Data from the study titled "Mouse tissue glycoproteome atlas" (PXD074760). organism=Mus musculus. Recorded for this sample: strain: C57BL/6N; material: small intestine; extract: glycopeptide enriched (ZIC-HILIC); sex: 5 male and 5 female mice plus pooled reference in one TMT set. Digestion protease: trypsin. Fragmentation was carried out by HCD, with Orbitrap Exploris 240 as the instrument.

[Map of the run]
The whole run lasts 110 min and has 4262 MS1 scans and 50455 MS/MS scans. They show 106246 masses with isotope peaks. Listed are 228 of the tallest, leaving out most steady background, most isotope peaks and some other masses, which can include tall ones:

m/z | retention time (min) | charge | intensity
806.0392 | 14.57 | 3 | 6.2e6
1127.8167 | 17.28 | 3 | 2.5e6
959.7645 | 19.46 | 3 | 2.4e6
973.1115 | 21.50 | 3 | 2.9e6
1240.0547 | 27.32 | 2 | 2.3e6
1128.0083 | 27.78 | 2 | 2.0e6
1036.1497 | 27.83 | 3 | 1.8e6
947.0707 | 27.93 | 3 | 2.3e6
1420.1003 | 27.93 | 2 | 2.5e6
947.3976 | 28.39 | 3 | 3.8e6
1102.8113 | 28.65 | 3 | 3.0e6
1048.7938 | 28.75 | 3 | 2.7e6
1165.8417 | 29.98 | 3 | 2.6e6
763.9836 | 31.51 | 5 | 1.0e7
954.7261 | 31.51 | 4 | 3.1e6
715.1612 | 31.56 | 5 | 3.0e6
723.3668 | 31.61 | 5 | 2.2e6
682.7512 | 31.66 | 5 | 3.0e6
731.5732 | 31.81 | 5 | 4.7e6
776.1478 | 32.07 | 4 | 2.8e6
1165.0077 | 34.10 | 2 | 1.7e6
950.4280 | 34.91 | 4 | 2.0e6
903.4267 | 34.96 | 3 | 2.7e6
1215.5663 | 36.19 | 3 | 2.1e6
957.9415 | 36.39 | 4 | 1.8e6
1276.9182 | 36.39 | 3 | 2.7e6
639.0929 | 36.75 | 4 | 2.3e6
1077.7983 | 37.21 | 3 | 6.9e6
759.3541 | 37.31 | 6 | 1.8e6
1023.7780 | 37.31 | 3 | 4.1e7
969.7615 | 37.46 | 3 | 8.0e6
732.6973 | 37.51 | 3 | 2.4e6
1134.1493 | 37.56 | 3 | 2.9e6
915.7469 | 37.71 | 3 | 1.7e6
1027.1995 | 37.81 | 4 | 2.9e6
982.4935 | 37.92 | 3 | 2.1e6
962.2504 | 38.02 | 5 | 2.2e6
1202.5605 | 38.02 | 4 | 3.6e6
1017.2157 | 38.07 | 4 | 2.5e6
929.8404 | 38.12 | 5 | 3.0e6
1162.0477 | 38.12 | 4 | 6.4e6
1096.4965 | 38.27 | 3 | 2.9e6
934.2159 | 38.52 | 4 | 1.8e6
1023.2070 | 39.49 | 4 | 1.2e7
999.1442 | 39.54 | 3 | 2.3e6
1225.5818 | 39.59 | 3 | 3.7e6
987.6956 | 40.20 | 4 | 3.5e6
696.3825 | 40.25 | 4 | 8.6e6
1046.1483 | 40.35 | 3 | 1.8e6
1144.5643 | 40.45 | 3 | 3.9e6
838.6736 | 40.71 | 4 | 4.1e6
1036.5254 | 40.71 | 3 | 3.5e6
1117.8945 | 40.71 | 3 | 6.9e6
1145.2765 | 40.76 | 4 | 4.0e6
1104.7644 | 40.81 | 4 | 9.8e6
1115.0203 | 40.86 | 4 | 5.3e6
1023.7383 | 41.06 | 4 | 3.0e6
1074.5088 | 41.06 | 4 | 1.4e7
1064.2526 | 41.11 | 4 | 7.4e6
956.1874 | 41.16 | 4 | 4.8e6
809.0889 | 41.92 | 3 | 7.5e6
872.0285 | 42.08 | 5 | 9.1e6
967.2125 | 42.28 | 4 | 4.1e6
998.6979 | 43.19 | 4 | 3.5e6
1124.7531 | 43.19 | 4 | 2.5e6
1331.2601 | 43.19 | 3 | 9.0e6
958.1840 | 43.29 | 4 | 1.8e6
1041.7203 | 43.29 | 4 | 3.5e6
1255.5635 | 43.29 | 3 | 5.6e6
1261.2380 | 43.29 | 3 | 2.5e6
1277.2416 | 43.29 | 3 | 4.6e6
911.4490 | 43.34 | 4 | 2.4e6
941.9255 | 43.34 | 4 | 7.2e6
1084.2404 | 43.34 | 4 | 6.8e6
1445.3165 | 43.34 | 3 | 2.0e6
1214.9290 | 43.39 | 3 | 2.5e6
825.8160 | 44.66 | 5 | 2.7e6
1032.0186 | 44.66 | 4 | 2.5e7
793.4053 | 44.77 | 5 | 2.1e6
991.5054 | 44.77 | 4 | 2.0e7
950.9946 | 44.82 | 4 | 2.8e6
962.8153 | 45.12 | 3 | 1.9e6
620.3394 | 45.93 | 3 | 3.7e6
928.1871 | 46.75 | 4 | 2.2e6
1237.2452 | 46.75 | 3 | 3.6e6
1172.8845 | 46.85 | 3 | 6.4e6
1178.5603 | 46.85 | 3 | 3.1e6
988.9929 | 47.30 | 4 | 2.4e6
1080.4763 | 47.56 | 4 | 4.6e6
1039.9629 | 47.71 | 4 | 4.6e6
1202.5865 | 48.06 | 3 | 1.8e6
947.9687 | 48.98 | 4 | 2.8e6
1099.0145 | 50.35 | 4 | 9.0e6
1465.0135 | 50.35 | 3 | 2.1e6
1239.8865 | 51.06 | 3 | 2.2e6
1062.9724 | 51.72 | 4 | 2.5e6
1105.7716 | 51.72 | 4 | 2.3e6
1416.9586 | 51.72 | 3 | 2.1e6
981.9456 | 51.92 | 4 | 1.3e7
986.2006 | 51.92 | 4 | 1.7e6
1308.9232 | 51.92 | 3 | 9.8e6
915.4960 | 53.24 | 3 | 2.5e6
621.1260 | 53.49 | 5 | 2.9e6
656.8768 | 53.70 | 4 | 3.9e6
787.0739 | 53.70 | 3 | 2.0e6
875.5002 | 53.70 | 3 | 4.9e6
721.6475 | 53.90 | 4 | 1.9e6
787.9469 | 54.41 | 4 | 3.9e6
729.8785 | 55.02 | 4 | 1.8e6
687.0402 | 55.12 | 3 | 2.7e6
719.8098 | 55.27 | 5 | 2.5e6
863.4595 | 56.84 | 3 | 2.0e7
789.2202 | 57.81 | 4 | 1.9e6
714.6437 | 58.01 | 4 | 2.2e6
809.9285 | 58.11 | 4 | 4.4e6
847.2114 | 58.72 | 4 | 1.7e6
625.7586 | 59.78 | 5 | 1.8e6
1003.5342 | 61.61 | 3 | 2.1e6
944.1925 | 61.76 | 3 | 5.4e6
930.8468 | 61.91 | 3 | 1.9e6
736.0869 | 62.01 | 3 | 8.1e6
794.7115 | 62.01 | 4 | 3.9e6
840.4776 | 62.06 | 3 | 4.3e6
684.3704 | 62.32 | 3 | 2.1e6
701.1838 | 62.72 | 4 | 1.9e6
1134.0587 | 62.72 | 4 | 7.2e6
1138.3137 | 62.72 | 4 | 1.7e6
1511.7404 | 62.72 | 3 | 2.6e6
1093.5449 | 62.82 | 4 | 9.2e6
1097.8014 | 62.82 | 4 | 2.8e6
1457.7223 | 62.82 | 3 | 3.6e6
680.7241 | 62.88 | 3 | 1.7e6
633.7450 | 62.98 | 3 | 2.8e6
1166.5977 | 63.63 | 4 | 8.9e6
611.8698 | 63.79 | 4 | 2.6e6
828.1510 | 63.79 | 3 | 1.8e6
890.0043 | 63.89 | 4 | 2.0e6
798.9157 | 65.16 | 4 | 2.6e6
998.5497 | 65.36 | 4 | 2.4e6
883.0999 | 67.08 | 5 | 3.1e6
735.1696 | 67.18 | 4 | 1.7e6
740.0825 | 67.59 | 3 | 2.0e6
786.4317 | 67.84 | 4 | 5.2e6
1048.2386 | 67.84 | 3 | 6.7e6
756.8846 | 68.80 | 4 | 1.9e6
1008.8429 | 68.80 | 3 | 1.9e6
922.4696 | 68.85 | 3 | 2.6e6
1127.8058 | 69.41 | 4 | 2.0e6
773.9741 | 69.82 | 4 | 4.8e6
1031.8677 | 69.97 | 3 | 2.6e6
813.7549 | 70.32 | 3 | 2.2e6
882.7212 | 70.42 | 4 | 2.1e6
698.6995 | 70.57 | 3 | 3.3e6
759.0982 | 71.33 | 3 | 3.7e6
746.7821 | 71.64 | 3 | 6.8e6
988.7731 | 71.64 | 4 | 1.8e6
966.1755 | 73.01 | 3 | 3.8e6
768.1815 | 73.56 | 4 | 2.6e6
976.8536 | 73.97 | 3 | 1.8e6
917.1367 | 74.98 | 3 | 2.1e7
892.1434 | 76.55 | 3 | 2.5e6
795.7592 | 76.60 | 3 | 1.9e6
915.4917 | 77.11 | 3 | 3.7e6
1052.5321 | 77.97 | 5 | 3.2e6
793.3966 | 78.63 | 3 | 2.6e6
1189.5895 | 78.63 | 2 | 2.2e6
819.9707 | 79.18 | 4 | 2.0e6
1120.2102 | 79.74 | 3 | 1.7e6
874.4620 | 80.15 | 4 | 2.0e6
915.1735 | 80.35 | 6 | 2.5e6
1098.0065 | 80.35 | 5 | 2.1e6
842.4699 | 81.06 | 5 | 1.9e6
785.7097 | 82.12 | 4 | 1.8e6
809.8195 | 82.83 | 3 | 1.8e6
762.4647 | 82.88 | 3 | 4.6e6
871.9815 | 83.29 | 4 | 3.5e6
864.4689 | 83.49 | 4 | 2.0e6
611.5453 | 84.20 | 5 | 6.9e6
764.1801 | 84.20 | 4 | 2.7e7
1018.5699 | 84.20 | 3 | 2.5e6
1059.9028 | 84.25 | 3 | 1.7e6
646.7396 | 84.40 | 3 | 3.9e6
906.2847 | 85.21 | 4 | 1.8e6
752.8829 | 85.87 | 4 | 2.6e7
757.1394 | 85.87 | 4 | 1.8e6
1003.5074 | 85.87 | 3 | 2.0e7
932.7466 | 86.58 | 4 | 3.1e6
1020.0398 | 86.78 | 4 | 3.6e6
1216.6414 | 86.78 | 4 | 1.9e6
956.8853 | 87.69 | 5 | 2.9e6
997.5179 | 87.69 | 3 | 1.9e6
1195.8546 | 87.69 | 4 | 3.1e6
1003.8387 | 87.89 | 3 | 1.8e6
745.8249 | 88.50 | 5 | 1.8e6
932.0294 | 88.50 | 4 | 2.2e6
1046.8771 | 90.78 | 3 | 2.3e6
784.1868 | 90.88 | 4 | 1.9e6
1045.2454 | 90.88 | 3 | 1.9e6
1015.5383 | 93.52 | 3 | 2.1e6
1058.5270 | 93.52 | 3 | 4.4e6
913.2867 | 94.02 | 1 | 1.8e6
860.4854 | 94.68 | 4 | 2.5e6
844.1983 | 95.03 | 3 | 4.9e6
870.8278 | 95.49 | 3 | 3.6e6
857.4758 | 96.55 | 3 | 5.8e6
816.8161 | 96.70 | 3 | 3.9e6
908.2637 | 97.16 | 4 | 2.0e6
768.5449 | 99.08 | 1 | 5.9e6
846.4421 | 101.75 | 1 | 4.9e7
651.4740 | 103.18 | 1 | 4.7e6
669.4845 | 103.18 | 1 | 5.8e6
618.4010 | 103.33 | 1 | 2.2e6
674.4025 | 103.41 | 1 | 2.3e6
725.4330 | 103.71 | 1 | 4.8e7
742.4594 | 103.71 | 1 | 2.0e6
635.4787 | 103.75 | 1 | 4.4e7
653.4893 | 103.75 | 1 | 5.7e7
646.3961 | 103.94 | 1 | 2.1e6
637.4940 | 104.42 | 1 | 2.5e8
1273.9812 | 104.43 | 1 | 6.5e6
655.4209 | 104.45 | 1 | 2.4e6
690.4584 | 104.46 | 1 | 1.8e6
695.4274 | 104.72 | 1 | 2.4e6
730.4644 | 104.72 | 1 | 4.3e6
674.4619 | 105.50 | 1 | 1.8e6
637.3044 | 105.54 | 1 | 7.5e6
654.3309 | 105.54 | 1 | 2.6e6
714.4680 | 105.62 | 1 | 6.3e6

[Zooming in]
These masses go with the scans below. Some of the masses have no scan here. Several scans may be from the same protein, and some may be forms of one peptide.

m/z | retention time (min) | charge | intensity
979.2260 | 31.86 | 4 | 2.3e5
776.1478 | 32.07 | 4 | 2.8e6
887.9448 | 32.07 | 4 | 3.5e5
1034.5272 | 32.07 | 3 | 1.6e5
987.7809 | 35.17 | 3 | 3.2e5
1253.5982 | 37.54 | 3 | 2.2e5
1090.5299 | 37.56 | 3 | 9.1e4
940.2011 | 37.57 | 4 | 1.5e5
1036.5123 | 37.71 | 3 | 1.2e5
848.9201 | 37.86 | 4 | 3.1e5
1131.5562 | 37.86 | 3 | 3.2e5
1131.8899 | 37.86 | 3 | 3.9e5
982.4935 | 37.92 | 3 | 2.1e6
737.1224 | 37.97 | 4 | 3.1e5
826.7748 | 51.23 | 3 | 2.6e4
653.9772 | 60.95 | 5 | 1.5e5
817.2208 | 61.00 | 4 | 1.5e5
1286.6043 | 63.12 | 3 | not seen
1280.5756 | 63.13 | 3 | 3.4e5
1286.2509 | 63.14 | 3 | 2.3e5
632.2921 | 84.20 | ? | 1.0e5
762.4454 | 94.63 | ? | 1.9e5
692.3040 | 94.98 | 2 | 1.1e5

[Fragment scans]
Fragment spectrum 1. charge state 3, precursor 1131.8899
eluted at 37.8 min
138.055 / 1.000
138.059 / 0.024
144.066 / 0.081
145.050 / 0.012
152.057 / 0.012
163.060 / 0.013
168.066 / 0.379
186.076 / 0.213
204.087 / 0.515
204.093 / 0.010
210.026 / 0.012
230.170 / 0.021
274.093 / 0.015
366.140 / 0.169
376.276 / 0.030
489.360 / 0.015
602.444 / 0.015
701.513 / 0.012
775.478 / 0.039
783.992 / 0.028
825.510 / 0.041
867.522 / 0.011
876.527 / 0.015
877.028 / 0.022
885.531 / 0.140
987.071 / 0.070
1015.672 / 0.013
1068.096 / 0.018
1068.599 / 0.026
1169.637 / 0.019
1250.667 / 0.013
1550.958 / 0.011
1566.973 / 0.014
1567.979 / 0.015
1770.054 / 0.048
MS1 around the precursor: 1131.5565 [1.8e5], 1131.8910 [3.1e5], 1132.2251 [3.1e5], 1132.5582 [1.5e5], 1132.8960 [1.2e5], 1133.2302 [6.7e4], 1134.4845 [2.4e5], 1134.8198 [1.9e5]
Peptide: [+229.1629]-AN[+1825.6610]HSGAVVLLK[+229.1629] via the M+1 peak
Match probability: 90%
From: Integrin alpha-6 (Itga6, Q61739)
Annotation: HexNAc fragment 138.055, HexNAc fragment 144.066, HexNAc-2H2O 168.066, HexNAc-H2O 186.076, HexNAc 204.087, cleaved tag 230.170, HexHexNAc 366.140, y1 376.276, y2 489.360, y3 602.444, y4 701.513, Y0++ 783.992, Y1++ 885.531, Y2++ 987.071, y8 1015.672, Y3++ 1068.096, Y3++ iso1 1068.599, Y0 1566.973, Y0 iso1 1567.979, Y1 1770.054

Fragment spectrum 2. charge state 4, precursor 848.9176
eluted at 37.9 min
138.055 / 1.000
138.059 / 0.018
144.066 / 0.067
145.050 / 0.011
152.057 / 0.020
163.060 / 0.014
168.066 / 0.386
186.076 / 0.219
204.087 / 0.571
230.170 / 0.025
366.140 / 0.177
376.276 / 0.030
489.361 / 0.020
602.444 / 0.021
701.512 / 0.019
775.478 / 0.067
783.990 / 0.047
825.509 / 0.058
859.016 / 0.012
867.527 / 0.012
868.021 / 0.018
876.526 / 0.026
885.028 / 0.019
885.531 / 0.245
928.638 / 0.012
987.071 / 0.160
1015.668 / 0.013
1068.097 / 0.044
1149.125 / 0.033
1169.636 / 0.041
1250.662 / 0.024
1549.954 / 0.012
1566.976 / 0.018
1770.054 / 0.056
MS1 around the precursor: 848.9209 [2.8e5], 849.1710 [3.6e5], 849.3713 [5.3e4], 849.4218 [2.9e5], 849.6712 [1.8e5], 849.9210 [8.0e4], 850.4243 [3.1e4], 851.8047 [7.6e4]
Peptide: [+229.1629]-AN[+1825.6610]HSGAVVLLK[+229.1629]
Match probability: 90%
From: Integrin alpha-6 (Itga6, Q61739)
Annotation: HexNAc fragment 138.055, HexNAc fragment 144.066, HexNAc-2H2O 168.066, HexNAc-H2O 186.076, HexNAc 204.087, cleaved tag 230.170, HexHexNAc 366.140, y1 376.276, y2 489.361, y3 602.444, y4 701.512, Y0++ 783.990, Y1++ 885.531, y7 928.638, Y2++ 987.071, y8 1015.668, Y3++ 1068.097, Y4++ 1149.125, Y0 1566.976, Y1 1770.054

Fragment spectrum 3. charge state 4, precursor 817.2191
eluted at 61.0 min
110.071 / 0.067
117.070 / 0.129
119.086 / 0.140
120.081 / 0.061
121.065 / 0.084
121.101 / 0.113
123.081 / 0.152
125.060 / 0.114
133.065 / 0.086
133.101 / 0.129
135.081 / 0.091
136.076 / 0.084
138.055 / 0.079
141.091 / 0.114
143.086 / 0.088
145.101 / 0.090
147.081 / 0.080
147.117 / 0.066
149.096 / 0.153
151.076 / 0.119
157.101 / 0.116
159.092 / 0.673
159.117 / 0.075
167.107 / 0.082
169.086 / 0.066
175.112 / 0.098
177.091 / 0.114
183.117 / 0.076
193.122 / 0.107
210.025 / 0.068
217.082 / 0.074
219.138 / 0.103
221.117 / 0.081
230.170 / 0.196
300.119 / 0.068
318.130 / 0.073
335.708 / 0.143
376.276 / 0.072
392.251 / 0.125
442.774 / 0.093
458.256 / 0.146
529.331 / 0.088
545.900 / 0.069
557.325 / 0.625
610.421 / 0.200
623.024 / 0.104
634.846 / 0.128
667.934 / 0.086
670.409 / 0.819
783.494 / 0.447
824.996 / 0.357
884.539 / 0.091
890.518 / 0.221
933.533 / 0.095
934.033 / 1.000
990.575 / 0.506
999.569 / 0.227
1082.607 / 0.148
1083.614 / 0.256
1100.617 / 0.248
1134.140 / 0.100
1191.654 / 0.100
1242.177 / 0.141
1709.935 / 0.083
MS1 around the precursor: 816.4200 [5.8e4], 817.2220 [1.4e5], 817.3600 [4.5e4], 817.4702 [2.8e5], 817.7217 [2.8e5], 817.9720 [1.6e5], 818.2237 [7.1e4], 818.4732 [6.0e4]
Peptide: [+229.1629]-GGNVLITDTWISMGQEDEK[+229.1629]K[+229.1629]K[+229.1629]
Match probability: 99%
From: Ornithine transcarbamylase, mitochondrial (Otc, P11725)
Annotation: immonium W 159.092, TD internal 217.082, cleaved tag 230.170, TDT-H2O internal 300.119, TDT internal 318.130, y1 376.276, b3 458.256, a4 529.331, y3++ 545.900, b4 557.325, y4++ 610.421, y10+++ 623.024, y5++ 667.934, b5 670.409, b6 783.494, y8++ 824.996, b7 884.539, y9++ 890.518, y10++ 934.033, y11++ 990.575, b8 999.569, b9-H2O 1082.607, y12++ 1083.614, b9 1100.617, y13++ 1134.140, y14++ 1191.654, y15++ 1242.177

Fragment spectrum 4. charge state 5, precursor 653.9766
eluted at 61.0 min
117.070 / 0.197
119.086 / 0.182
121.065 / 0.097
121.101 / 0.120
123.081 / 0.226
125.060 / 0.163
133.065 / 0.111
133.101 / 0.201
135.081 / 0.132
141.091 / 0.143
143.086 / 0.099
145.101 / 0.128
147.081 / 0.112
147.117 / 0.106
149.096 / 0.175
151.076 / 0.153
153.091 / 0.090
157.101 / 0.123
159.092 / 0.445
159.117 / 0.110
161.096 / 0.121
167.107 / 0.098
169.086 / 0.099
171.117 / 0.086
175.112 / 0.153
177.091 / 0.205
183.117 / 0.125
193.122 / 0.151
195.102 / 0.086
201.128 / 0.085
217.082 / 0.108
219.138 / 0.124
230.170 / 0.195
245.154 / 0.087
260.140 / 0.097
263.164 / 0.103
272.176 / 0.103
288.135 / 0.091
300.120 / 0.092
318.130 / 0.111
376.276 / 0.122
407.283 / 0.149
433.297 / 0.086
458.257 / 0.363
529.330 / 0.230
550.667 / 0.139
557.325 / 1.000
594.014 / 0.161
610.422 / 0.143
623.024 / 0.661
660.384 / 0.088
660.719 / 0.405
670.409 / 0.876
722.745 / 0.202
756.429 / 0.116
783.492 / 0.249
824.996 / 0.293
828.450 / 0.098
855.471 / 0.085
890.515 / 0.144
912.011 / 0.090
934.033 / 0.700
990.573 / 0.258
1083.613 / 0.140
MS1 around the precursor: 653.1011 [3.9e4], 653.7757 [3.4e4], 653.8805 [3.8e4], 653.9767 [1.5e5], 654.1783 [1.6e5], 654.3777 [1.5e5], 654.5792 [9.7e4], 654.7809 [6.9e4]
The same neutral mass as scan 3, in a different charge state and at about the same time. Shared peaks include that scan's y1, y4++, y8++, y9++, y10++, y10+++, y11++ and y12++.
Peptide: [+229.1629]-GGNVLITDTWISMGQEDEK[+229.1629]K[+229.1629]K[+229.1629]
Match probability: 99%
From: Ornithine transcarbamylase, mitochondrial (Otc, P11725)
Annotation: immonium W 159.092, TD internal 217.082, cleaved tag 230.170, TW-CO internal 260.140, TW internal 288.135, TDT-H2O internal 300.120, TDT internal 318.130, y1 376.276, y4+++ 407.283, b3 458.257, a4 529.330, b4 557.325, y9+++ 594.014, y4++ 610.422, y10+++ 623.024, y11+++ 660.719, b5 670.409, y12+++ 722.745, y13+++ 756.429, b6 783.492, y8++ 824.996, y15+++ 828.450, y9++ 890.515, y10++ 934.033, y11++ 990.573, y12++ 1083.613

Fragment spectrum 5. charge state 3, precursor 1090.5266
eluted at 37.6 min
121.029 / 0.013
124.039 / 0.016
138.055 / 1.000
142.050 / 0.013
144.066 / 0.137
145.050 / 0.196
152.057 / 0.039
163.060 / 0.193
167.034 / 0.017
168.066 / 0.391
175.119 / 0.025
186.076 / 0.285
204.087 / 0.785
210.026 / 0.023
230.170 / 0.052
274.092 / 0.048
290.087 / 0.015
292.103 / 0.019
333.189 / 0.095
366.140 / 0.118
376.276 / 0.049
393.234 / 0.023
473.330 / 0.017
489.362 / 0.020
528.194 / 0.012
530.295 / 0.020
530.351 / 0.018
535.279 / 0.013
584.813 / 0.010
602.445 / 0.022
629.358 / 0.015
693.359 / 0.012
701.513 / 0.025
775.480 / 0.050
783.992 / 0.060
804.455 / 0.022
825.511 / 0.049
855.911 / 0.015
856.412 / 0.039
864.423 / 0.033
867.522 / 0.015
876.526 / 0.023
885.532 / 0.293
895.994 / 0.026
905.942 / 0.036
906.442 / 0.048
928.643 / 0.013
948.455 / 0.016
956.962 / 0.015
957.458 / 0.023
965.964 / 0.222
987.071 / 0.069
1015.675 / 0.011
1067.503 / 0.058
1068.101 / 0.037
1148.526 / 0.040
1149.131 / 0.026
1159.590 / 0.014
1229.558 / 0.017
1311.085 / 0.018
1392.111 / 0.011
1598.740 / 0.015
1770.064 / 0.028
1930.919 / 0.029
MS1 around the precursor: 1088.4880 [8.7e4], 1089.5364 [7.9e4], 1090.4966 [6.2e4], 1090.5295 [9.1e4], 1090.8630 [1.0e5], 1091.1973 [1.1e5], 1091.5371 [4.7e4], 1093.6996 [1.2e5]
Peptide: [+229.1629]-ANHSGAVVLLK[+229.1629] plus an N-glycan near 1703 Da; its composition is open
Match probability: 90%
From: Integrin alpha-6 (Itga6, Q61739)
Annotation: HexNAc fragment 138.055, HexNAc fragment 144.066, HexNAc-2H2O 168.066, HexNAc-H2O 186.076, HexNAc 204.087, cleaved tag 230.170, HexHexNAc 366.140, y1 376.276, y2 489.362, Hex2HexNAc 528.194, b3-NH3 535.279, y3 602.445, y4 701.513, Y0++ 783.992, Y1++ 885.532, y7 928.643, Y2++ 987.071, y8 1015.675, Y3++ 1068.101, Y4++ 1149.131, Y1 1770.064

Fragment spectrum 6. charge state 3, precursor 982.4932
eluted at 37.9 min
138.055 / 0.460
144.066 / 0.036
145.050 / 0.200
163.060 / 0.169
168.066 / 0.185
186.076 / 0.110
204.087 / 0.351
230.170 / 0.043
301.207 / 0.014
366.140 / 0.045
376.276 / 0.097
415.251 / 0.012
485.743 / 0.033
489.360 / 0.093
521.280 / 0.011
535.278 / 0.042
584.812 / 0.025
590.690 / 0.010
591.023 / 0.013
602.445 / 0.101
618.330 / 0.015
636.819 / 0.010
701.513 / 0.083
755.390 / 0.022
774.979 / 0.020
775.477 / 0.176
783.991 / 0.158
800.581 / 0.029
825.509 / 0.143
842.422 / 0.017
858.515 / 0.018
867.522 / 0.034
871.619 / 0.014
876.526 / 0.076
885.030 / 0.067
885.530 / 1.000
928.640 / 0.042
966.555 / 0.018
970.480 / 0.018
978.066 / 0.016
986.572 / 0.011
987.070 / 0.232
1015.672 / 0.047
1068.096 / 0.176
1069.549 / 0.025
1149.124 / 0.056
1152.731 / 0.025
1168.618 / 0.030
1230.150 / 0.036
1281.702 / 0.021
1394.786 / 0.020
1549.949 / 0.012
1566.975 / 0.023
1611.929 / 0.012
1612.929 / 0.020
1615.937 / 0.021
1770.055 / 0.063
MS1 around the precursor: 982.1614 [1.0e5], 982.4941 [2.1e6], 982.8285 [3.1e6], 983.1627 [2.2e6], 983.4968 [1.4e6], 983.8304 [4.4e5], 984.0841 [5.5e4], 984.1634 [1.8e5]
Peptide: [+229.1629]-AN[+1378.4757]HSGAVVLLK[+229.1629]
Match probability: 90%
From: Integrin alpha-6 (Itga6, Q61739)
Annotation: HexNAc fragment 138.055, HexNAc fragment 144.066, HexNAc-2H2O 168.066, HexNAc-H2O 186.076, HexNAc 204.087, cleaved tag 230.170, b1 301.207, HexHexNAc 366.140, y1 376.276, b2 415.251, y2 489.360, b3-NH3 535.278, Y1+++ 590.690, Y1+++ iso1 591.023, y3 602.445, y4 701.513, Y0++ 783.991, y5 800.581, y6 871.619, Y1++ 885.530, y7 928.640, Y2++ 987.070, y8 1015.672, Y3++ 1068.096, Y4++ 1149.124, y9 1152.731, Y5++ 1230.150, Y0 1566.975, Y1 1770.055

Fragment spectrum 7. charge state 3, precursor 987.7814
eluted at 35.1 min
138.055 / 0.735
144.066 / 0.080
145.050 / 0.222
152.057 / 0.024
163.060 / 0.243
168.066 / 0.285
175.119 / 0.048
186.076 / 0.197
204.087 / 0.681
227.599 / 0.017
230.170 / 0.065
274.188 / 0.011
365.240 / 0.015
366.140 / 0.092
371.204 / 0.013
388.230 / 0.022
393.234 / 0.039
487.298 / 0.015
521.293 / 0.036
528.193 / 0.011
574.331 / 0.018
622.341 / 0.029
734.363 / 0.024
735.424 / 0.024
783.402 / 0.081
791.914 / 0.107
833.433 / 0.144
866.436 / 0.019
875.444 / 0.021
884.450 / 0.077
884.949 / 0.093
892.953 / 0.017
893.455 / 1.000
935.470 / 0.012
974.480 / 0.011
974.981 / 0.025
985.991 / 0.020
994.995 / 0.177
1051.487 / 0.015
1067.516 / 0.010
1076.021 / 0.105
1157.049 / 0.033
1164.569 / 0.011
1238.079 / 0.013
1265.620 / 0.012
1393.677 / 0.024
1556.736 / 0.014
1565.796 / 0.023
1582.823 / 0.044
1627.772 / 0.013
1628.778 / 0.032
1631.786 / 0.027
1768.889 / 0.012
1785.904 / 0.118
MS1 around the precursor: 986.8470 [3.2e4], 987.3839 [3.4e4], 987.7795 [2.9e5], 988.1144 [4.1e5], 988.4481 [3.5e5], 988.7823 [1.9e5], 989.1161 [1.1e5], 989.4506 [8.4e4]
Peptide: [+229.1629]-YQTLNC[+57.0215]SVNVR with an N-glycan of about 1379 Da, composition not settled
Match probability: 90%
From: Integrin alpha-6 (Itga6, Q61739)
Annotation: HexNAc fragment 138.055, HexNAc fragment 144.066, HexNAc-2H2O 168.066, y1 175.119, HexNAc-H2O 186.076, HexNAc 204.087, cleaved tag 230.170, y2 274.188, a1 365.240, HexHexNAc 366.140, y3-NH3 371.204, y3 388.230, b1 393.234, y4 487.298, b2 521.293, Hex2HexNAc 528.193, y5 574.331, b3 622.341, y6 734.363, b4 735.424, Y0++ 791.914, Y1++ 893.455, Y2++ 994.995, Y3++ 1076.021, Y4++ 1157.049, Y5++ 1238.079, Y0 1582.823, Y1 1785.904

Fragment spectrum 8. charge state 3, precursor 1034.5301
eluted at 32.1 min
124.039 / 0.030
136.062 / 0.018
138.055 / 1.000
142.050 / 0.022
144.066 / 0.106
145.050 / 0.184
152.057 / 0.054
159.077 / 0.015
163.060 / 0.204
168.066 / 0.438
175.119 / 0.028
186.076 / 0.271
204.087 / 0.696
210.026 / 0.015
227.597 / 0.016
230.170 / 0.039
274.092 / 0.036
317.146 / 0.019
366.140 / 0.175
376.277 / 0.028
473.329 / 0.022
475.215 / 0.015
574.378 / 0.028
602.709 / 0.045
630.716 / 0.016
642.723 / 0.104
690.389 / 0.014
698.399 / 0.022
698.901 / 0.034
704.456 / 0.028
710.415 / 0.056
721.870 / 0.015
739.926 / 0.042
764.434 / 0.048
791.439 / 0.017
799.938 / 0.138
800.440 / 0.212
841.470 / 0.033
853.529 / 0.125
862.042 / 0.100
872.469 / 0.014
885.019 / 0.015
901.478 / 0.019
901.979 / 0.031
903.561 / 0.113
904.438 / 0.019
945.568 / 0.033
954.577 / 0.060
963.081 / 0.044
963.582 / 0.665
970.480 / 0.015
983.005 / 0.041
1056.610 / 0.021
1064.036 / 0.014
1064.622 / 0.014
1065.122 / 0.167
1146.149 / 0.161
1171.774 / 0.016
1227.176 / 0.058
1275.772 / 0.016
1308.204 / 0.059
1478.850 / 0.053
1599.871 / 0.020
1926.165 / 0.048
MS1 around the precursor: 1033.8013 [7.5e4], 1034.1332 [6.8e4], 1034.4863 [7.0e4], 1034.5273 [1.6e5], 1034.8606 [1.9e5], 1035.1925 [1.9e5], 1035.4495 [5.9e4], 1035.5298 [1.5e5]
Peptide: unknown

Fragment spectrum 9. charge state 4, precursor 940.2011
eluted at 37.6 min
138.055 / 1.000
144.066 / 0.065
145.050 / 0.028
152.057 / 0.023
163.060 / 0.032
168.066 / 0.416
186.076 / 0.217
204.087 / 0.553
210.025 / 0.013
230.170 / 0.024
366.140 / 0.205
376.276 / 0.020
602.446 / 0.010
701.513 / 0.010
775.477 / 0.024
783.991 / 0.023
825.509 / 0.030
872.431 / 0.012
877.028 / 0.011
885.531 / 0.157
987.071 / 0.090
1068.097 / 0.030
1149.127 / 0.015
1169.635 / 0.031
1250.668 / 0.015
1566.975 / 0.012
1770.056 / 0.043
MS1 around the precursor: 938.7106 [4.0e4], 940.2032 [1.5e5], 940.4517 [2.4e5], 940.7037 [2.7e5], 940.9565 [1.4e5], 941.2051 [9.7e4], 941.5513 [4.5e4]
Peptide: [+229.1629]-AN[+2190.7932]HSGAVVLLK[+229.1629]
Match probability: 90%
From: Integrin alpha-6 (Itga6, Q61739)
Annotation: HexNAc fragment 138.055, HexNAc fragment 144.066, HexNAc-2H2O 168.066, HexNAc-H2O 186.076, HexNAc 204.087, cleaved tag 230.170, HexHexNAc 366.140, y1 376.276, y3 602.446, y4 701.513, Y0++ 783.991, Y1++ 885.531, Y2++ 987.071, Y3++ 1068.097, Y4++ 1149.127, Y0 1566.975, Y1 1770.056

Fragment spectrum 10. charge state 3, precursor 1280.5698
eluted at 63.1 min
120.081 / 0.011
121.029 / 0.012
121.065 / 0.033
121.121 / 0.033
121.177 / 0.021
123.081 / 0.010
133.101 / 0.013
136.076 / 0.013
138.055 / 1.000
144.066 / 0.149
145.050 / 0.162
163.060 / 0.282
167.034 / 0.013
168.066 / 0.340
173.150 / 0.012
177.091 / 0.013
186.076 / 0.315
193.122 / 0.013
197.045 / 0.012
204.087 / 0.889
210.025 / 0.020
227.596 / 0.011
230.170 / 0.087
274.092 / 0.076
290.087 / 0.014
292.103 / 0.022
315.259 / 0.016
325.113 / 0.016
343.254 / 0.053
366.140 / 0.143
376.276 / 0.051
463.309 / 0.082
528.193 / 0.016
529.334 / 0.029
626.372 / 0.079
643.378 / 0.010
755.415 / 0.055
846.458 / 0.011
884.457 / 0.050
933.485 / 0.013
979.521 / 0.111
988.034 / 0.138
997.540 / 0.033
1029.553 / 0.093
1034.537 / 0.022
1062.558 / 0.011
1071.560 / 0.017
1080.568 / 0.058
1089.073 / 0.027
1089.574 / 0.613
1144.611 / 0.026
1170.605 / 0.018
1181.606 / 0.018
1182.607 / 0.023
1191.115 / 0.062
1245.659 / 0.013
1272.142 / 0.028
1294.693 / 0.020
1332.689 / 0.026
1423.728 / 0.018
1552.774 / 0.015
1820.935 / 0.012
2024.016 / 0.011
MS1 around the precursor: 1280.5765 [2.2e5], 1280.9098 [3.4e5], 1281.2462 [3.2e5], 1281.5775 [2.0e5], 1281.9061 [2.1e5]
Peptide: [+229.1629]-LWNSTFLEEYSK[+229.1629] carrying about 1865 Da of N-glycan of unsettled composition
Match probability: 90%
From: Integrin alpha-6 (Itga6, Q61739)
Annotation: immonium F 120.081, immonium Y 136.076, HexNAc fragment 138.055, HexNAc fragment 144.066, HexNAc-2H2O 168.066, HexNAc-H2O 186.076, HexNAc 204.087, cleaved tag 230.170, a1 315.259, b1 343.254, HexHexNAc 366.140, y1 376.276, y2 463.309, Hex2HexNAc 528.193, b2 529.334, y3 626.372, b3 643.378, y4 755.415, y5 884.457, Y0++ 988.034, y6 997.540, Y1++ 1089.574, y7 1144.611, Y2++ 1191.115, y8 1245.659, Y3++ 1272.142, y9 1332.689

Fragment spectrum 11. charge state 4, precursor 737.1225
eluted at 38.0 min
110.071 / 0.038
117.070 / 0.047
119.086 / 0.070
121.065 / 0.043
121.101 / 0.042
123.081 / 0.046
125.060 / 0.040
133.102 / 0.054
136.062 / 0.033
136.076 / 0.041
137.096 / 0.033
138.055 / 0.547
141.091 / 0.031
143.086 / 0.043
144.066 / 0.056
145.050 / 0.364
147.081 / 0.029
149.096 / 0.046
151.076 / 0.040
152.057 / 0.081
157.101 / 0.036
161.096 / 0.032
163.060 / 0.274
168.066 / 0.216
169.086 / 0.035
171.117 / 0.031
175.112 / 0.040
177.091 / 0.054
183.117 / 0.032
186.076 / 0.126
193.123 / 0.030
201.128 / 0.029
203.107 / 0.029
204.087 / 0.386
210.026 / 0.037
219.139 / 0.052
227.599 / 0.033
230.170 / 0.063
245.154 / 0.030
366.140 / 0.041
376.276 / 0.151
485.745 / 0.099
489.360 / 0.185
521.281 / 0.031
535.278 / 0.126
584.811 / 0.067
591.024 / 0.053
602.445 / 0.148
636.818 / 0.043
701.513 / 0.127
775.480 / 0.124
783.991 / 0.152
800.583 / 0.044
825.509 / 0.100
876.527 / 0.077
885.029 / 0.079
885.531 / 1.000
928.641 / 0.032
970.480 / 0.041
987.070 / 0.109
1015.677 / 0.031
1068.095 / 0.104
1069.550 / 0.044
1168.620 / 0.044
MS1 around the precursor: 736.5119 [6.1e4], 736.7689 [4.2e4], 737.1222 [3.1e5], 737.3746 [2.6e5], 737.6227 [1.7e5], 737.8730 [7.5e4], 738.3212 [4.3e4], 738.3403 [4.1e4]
Peptide: [+229.1629]-AN[+1378.4757]HSGAVVLLK[+229.1629]
Match probability: 90%
From: Integrin alpha-6 (Itga6, Q61739)
Annotation: immonium H 110.071, HexNAc fragment 138.055, HexNAc fragment 144.066, HexNAc-2H2O 168.066, HexNAc-H2O 186.076, HexNAc 204.087, cleaved tag 230.170, HexHexNAc 366.140, y1 376.276, y2 489.360, b3-NH3 535.278, y3 602.445, y4 701.513, Y0++ 783.991, y5 800.583, Y1++ 885.531, y7 928.641, Y2++ 987.070, y8 1015.677, Y3++ 1068.095

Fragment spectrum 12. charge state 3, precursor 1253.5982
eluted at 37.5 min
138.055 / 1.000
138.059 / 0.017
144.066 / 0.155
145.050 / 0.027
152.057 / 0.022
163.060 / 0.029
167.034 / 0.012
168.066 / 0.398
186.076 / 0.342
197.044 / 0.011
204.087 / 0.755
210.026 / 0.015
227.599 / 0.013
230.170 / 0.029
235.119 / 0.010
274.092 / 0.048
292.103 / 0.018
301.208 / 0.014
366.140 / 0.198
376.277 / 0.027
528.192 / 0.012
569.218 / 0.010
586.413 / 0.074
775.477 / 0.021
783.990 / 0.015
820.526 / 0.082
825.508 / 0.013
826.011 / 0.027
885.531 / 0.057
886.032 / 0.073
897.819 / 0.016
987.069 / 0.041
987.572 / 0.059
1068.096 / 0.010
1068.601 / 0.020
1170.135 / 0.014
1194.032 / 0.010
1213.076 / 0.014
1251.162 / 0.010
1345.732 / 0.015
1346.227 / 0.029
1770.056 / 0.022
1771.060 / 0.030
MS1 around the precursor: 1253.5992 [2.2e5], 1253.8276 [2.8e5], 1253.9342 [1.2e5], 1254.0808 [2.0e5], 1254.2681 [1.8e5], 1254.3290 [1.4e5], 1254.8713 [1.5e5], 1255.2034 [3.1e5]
Peptide: [+229.1629]-ANHSGAVVLLK[+229.1629] with an N-glycan of about 2191 Da, composition not settled, taking the precursor as the M+1 isotope peak
Match probability: 90%
From: Integrin alpha-6 (Itga6, Q61739)
Annotation: HexNAc fragment 138.055, HexNAc fragment 144.066, HexNAc-2H2O 168.066, HexNAc-H2O 186.076, HexNAc 204.087, cleaved tag 230.170, b1 301.208, HexHexNAc 366.140, y1 376.277, Hex2HexNAc 528.192, Y0++ 783.990, Y1++ 885.531, Y1++ iso1 886.032, Y2++ 987.069, Y2++ iso1 987.572, Y3++ 1068.096, Y3++ iso1 1068.601, Y1 1770.056, Y1 iso1 1771.060

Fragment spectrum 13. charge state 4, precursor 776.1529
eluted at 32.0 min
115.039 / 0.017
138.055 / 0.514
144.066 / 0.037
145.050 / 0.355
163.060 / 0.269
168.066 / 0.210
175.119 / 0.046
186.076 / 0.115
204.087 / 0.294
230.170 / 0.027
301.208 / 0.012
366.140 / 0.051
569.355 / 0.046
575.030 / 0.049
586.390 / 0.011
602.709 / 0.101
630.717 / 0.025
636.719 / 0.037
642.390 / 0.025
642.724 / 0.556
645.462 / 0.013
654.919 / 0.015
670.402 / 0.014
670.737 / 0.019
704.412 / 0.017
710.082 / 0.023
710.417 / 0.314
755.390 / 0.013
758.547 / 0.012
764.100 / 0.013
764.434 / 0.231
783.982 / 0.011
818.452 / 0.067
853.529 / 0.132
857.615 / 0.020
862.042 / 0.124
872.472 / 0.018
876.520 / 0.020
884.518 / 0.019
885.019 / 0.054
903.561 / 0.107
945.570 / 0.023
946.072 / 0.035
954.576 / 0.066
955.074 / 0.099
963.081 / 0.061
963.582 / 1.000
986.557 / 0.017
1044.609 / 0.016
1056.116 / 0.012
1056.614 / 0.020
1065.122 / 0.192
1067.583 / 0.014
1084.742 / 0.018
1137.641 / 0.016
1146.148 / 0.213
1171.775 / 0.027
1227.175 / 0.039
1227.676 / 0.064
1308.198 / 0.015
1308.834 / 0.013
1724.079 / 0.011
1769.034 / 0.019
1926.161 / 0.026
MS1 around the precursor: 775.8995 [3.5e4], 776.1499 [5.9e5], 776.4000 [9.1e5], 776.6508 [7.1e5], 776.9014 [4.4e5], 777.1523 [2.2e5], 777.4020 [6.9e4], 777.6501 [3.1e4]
Peptide: [+229.1629]-ANHSGAVVLLK[+229.1629]R with an N-glycan of about 1379 Da, composition not settled
Match probability: 90%
From: Integrin alpha-6 (Itga6, Q61739)
Annotation: HexNAc fragment 138.055, HexNAc fragment 144.066, HexNAc-2H2O 168.066, y1 175.119, HexNAc-H2O 186.076, HexNAc 204.087, cleaved tag 230.170, b1 301.208, HexHexNAc 366.140, Y0+++ 575.030, y9++ 586.390, Y1+++ 642.724, y3 645.462, y10++ 654.919, Y2+++ 710.417, y4 758.547, Y3+++ 764.434, Y4+++ 818.452, y5 857.615, Y0++ 862.042, Y5+++ 872.472, Y1++ 963.582, Y2++ 1065.122, y8 1084.742, Y3++ 1146.148, y9 1171.775, Y4++ 1227.175, Y4++ iso1 1227.676, Y5++ 1308.198, y10 1308.834, Y1 1926.161

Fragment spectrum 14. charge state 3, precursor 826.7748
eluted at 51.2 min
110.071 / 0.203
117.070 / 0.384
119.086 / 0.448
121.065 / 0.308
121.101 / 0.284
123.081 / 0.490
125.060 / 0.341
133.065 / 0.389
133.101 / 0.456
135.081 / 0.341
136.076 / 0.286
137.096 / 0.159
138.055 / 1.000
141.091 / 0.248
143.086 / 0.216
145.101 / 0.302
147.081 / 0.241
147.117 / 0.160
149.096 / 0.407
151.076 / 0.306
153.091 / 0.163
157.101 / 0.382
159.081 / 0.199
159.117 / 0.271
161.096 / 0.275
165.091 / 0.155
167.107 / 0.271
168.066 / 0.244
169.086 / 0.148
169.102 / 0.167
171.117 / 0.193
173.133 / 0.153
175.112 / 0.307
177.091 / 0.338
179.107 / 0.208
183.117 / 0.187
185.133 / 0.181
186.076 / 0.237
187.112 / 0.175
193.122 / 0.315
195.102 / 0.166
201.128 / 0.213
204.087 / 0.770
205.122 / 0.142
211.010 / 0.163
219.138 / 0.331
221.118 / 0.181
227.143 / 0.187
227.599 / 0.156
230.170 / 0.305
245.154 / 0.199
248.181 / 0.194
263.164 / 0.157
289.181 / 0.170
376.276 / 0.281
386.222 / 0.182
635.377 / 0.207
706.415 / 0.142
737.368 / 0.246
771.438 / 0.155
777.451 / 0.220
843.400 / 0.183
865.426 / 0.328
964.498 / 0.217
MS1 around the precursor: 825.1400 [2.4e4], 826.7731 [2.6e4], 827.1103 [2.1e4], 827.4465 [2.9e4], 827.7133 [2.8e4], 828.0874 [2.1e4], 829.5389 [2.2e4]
Peptide: [+229.1629]-YHAAVLTNSAEWEAAC[+57.0215]VK[+229.1629]
Match probability: 90%
From: Probable aminopeptidase NPEPL1 (Npepl1, Q6NSR8)
Annotation: immonium H 110.071, immonium Y 136.076, cleaved tag 230.170, y1 376.276, b5++ 386.222, y3 635.377, y4 706.415, b5 771.438, y5 777.451

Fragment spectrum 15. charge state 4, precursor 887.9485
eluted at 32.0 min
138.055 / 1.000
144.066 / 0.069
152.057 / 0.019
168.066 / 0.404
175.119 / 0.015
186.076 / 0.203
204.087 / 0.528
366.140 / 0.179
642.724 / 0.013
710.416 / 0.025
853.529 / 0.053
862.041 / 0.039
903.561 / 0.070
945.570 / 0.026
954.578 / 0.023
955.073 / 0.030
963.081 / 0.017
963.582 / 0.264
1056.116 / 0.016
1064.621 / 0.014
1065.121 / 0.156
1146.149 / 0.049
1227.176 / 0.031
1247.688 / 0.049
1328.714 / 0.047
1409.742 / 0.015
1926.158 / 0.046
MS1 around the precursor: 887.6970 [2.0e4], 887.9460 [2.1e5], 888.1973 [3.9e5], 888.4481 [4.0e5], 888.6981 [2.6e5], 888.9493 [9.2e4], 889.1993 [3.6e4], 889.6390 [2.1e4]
Peptide: unknown

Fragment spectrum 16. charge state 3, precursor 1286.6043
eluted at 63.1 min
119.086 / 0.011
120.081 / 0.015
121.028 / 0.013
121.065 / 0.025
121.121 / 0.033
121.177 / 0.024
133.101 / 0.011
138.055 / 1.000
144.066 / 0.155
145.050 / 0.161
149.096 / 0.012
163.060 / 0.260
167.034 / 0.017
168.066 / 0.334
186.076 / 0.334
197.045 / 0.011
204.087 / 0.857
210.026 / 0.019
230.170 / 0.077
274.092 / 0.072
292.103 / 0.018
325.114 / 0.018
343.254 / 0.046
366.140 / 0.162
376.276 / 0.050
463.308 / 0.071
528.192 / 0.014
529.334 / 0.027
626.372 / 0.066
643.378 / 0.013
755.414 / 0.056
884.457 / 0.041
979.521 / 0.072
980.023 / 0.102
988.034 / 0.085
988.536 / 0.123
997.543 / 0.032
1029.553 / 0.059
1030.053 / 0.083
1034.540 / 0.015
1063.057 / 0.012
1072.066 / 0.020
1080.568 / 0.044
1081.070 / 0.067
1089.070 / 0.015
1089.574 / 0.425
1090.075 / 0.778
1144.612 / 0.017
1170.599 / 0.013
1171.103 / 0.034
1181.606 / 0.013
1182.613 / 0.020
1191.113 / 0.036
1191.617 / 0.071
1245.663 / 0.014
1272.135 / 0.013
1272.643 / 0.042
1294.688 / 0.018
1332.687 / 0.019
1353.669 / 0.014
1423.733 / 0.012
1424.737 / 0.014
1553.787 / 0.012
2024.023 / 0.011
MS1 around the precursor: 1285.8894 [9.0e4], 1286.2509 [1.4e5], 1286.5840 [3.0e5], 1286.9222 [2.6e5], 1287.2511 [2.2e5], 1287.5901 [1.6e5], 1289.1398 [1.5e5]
Peptide: [+229.1629]-LWNSTFLEEYSK[+229.1629] carrying about 1882 Da of N-glycan of unsettled composition, taking the precursor as the M+1 isotope peak
Match probability: 90%
From: Integrin alpha-6 (Itga6, Q61739)
Annotation: immonium F 120.081, HexNAc fragment 138.055, HexNAc fragment 144.066, HexNAc-2H2O 168.066, HexNAc-H2O 186.076, HexNAc 204.087, cleaved tag 230.170, NeuAc-H2O 274.092, NeuAc 292.103, b1 343.254, HexHexNAc 366.140, y1 376.276, y2 463.308, Hex2HexNAc 528.192, b2 529.334, y3 626.372, b3 643.378, y4 755.414, y5 884.457, Y0++ 988.034, Y0++ iso1 988.536, y6 997.543, Y1++ 1089.574, Y1++ iso1 1090.075, y7 1144.612, Y2++ 1191.113, Y2++ iso1 1191.617, y8 1245.663, Y3++ 1272.135, y9 1332.687

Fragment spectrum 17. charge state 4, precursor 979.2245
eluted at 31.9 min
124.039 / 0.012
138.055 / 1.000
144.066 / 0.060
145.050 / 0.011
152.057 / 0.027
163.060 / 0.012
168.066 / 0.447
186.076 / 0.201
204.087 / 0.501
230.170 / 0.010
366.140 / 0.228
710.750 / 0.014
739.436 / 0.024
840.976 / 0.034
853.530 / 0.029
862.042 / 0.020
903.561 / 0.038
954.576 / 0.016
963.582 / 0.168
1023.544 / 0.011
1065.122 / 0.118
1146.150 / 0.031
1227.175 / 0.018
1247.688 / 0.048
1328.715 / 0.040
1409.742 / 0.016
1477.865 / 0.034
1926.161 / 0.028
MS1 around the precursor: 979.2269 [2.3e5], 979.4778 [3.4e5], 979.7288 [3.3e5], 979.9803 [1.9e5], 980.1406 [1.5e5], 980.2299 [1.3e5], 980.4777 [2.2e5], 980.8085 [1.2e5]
Peptide: no reliable match

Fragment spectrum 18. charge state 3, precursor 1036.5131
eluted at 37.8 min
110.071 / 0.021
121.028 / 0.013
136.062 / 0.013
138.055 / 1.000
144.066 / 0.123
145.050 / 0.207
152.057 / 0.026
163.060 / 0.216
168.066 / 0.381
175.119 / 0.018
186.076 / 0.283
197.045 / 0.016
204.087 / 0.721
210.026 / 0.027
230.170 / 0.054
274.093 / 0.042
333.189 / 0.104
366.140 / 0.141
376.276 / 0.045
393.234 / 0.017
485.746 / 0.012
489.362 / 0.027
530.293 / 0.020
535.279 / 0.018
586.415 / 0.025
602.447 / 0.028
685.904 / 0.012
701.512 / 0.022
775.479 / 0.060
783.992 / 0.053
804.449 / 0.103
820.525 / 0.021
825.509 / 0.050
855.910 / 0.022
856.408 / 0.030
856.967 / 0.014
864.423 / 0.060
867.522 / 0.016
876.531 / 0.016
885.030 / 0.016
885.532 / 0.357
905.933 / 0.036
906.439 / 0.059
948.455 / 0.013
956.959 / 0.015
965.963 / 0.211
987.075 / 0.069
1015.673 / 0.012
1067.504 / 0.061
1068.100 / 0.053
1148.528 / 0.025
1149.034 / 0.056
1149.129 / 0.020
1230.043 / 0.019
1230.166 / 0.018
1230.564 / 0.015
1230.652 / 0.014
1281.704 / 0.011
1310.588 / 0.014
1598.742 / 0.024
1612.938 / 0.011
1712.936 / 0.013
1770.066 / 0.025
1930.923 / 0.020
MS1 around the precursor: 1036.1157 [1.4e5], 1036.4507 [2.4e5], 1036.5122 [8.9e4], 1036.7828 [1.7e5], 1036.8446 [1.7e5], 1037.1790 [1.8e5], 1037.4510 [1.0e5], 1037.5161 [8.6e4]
Peptide: [+229.1629]-ANHSGAVVLLK[+229.1629] plus an N-glycan near 1541 Da; its composition is open
Match probability: 90%
From: Integrin alpha-6 (Itga6, Q61739)
Annotation: immonium H 110.071, HexNAc fragment 138.055, HexNAc fragment 144.066, HexNAc-2H2O 168.066, HexNAc-H2O 186.076, HexNAc 204.087, cleaved tag 230.170, HexHexNAc 366.140, y1 376.276, y2 489.362, b3-NH3 535.279, y3 602.447, y4 701.512, Y0++ 783.992, Y1++ 885.532, Y2++ 987.075, y8 1015.673, Y3++ 1068.100, Y4++ 1149.129, Y5++ 1230.166, Y1 1770.066

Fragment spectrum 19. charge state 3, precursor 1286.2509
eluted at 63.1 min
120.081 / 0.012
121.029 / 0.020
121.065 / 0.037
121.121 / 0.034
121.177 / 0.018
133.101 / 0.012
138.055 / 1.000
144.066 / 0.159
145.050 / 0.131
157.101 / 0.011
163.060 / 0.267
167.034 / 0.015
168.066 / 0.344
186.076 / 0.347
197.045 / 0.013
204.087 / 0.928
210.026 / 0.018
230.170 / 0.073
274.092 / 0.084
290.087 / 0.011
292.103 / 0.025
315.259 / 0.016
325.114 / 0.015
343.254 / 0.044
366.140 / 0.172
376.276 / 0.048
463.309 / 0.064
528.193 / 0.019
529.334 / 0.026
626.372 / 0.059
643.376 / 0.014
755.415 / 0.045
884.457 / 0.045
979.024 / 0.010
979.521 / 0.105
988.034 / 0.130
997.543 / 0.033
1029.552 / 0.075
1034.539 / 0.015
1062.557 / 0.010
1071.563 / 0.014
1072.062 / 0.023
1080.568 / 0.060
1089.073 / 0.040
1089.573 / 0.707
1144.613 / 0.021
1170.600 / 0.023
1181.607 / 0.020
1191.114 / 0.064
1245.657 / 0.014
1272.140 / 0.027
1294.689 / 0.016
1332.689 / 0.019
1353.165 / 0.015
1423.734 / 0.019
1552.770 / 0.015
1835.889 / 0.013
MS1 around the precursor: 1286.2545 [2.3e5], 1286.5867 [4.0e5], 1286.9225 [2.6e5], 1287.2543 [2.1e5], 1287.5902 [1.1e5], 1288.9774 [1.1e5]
Peptide: [+229.1629]-LWNSTFLEEYSK[+229.1629] plus an N-glycan near 1882 Da; its composition is open
Match probability: 90%
From: Integrin alpha-6 (Itga6, Q61739)
Annotation: immonium F 120.081, HexNAc fragment 138.055, HexNAc fragment 144.066, HexNAc-2H2O 168.066, HexNAc-H2O 186.076, HexNAc 204.087, cleaved tag 230.170, NeuAc-H2O 274.092, NeuAc 292.103, a1 315.259, b1 343.254, HexHexNAc 366.140, y1 376.276, y2 463.309, Hex2HexNAc 528.193, b2 529.334, y3 626.372, b3 643.376, y4 755.415, y5 884.457, Y0++ 988.034, y6 997.543, Y1++ 1089.573, y7 1144.613, Y2++ 1191.114, y8 1245.657, Y3++ 1272.140, y9 1332.689, Y4++ 1353.165

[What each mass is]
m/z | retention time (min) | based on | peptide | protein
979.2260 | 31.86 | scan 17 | unassigned | -
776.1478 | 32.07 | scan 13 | [+229.1629]-ANHSGAVVLLK[+229.1629]R carrying about 1379 Da of N-glycan of unsettled composition | Itga6
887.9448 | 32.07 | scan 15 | unassigned | -
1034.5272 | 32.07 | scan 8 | unassigned | -
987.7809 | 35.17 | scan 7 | [+229.1629]-YQTLNC[+57.0215]SVNVR plus an N-glycan near 1379 Da; its composition is open | Itga6
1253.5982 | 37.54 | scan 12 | [+229.1629]-ANHSGAVVLLK[+229.1629] with an N-glycan of about 2191 Da, composition not settled, taking the precursor as the M+1 isotope peak | Itga6
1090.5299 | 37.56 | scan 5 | [+229.1629]-ANHSGAVVLLK[+229.1629] with an N-glycan of about 1703 Da, composition not settled | Itga6
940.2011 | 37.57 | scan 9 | [+229.1629]-AN[+2190.7932]HSGAVVLLK[+229.1629] | Itga6
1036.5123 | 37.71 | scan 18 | [+229.1629]-ANHSGAVVLLK[+229.1629], glycosylated (about 1541 Da of glycan, composition uncertain) | Itga6
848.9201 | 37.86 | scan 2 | [+229.1629]-AN[+1825.6610]HSGAVVLLK[+229.1629] | Itga6
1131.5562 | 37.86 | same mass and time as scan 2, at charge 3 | [+229.1629]-AN[+1825.6610]HSGAVVLLK[+229.1629] | Itga6
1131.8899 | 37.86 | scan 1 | [+229.1629]-AN[+1825.6610]HSGAVVLLK[+229.1629] via the M+1 peak | Itga6
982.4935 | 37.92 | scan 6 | [+229.1629]-AN[+1378.4757]HSGAVVLLK[+229.1629] | Itga6
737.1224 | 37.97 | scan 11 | [+229.1629]-AN[+1378.4757]HSGAVVLLK[+229.1629] | Itga6
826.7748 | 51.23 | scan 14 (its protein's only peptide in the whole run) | [+229.1629]-YHAAVLTNSAEWEAAC[+57.0215]VK[+229.1629] | Npepl1 (rests on one peptide)
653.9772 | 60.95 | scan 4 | [+229.1629]-GGNVLITDTWISMGQEDEK[+229.1629]K[+229.1629]K[+229.1629] | Otc
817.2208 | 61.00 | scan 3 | [+229.1629]-GGNVLITDTWISMGQEDEK[+229.1629]K[+229.1629]K[+229.1629] | Otc
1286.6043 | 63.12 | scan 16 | [+229.1629]-LWNSTFLEEYSK[+229.1629] with an N-glycan of about 1882 Da, composition not settled, taking the precursor as the M+1 isotope peak | Itga6
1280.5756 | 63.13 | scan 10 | [+229.1629]-LWNSTFLEEYSK[+229.1629] plus an N-glycan near 1865 Da; its composition is open | Itga6
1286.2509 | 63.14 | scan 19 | [+229.1629]-LWNSTFLEEYSK[+229.1629] carrying about 1882 Da of N-glycan of unsettled composition | Itga6
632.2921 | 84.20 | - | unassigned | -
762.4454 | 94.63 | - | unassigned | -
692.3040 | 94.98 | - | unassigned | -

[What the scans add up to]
- Scans 1, 2, 5, 6, 7, 9, 10, 11, 12, 13, 16, 18 and 19: 4 peptides of Integrin alpha-6 (Itga6, Q61739). These scans cover residues 283-294, 923-933 and 956-967 of its 1091 residues.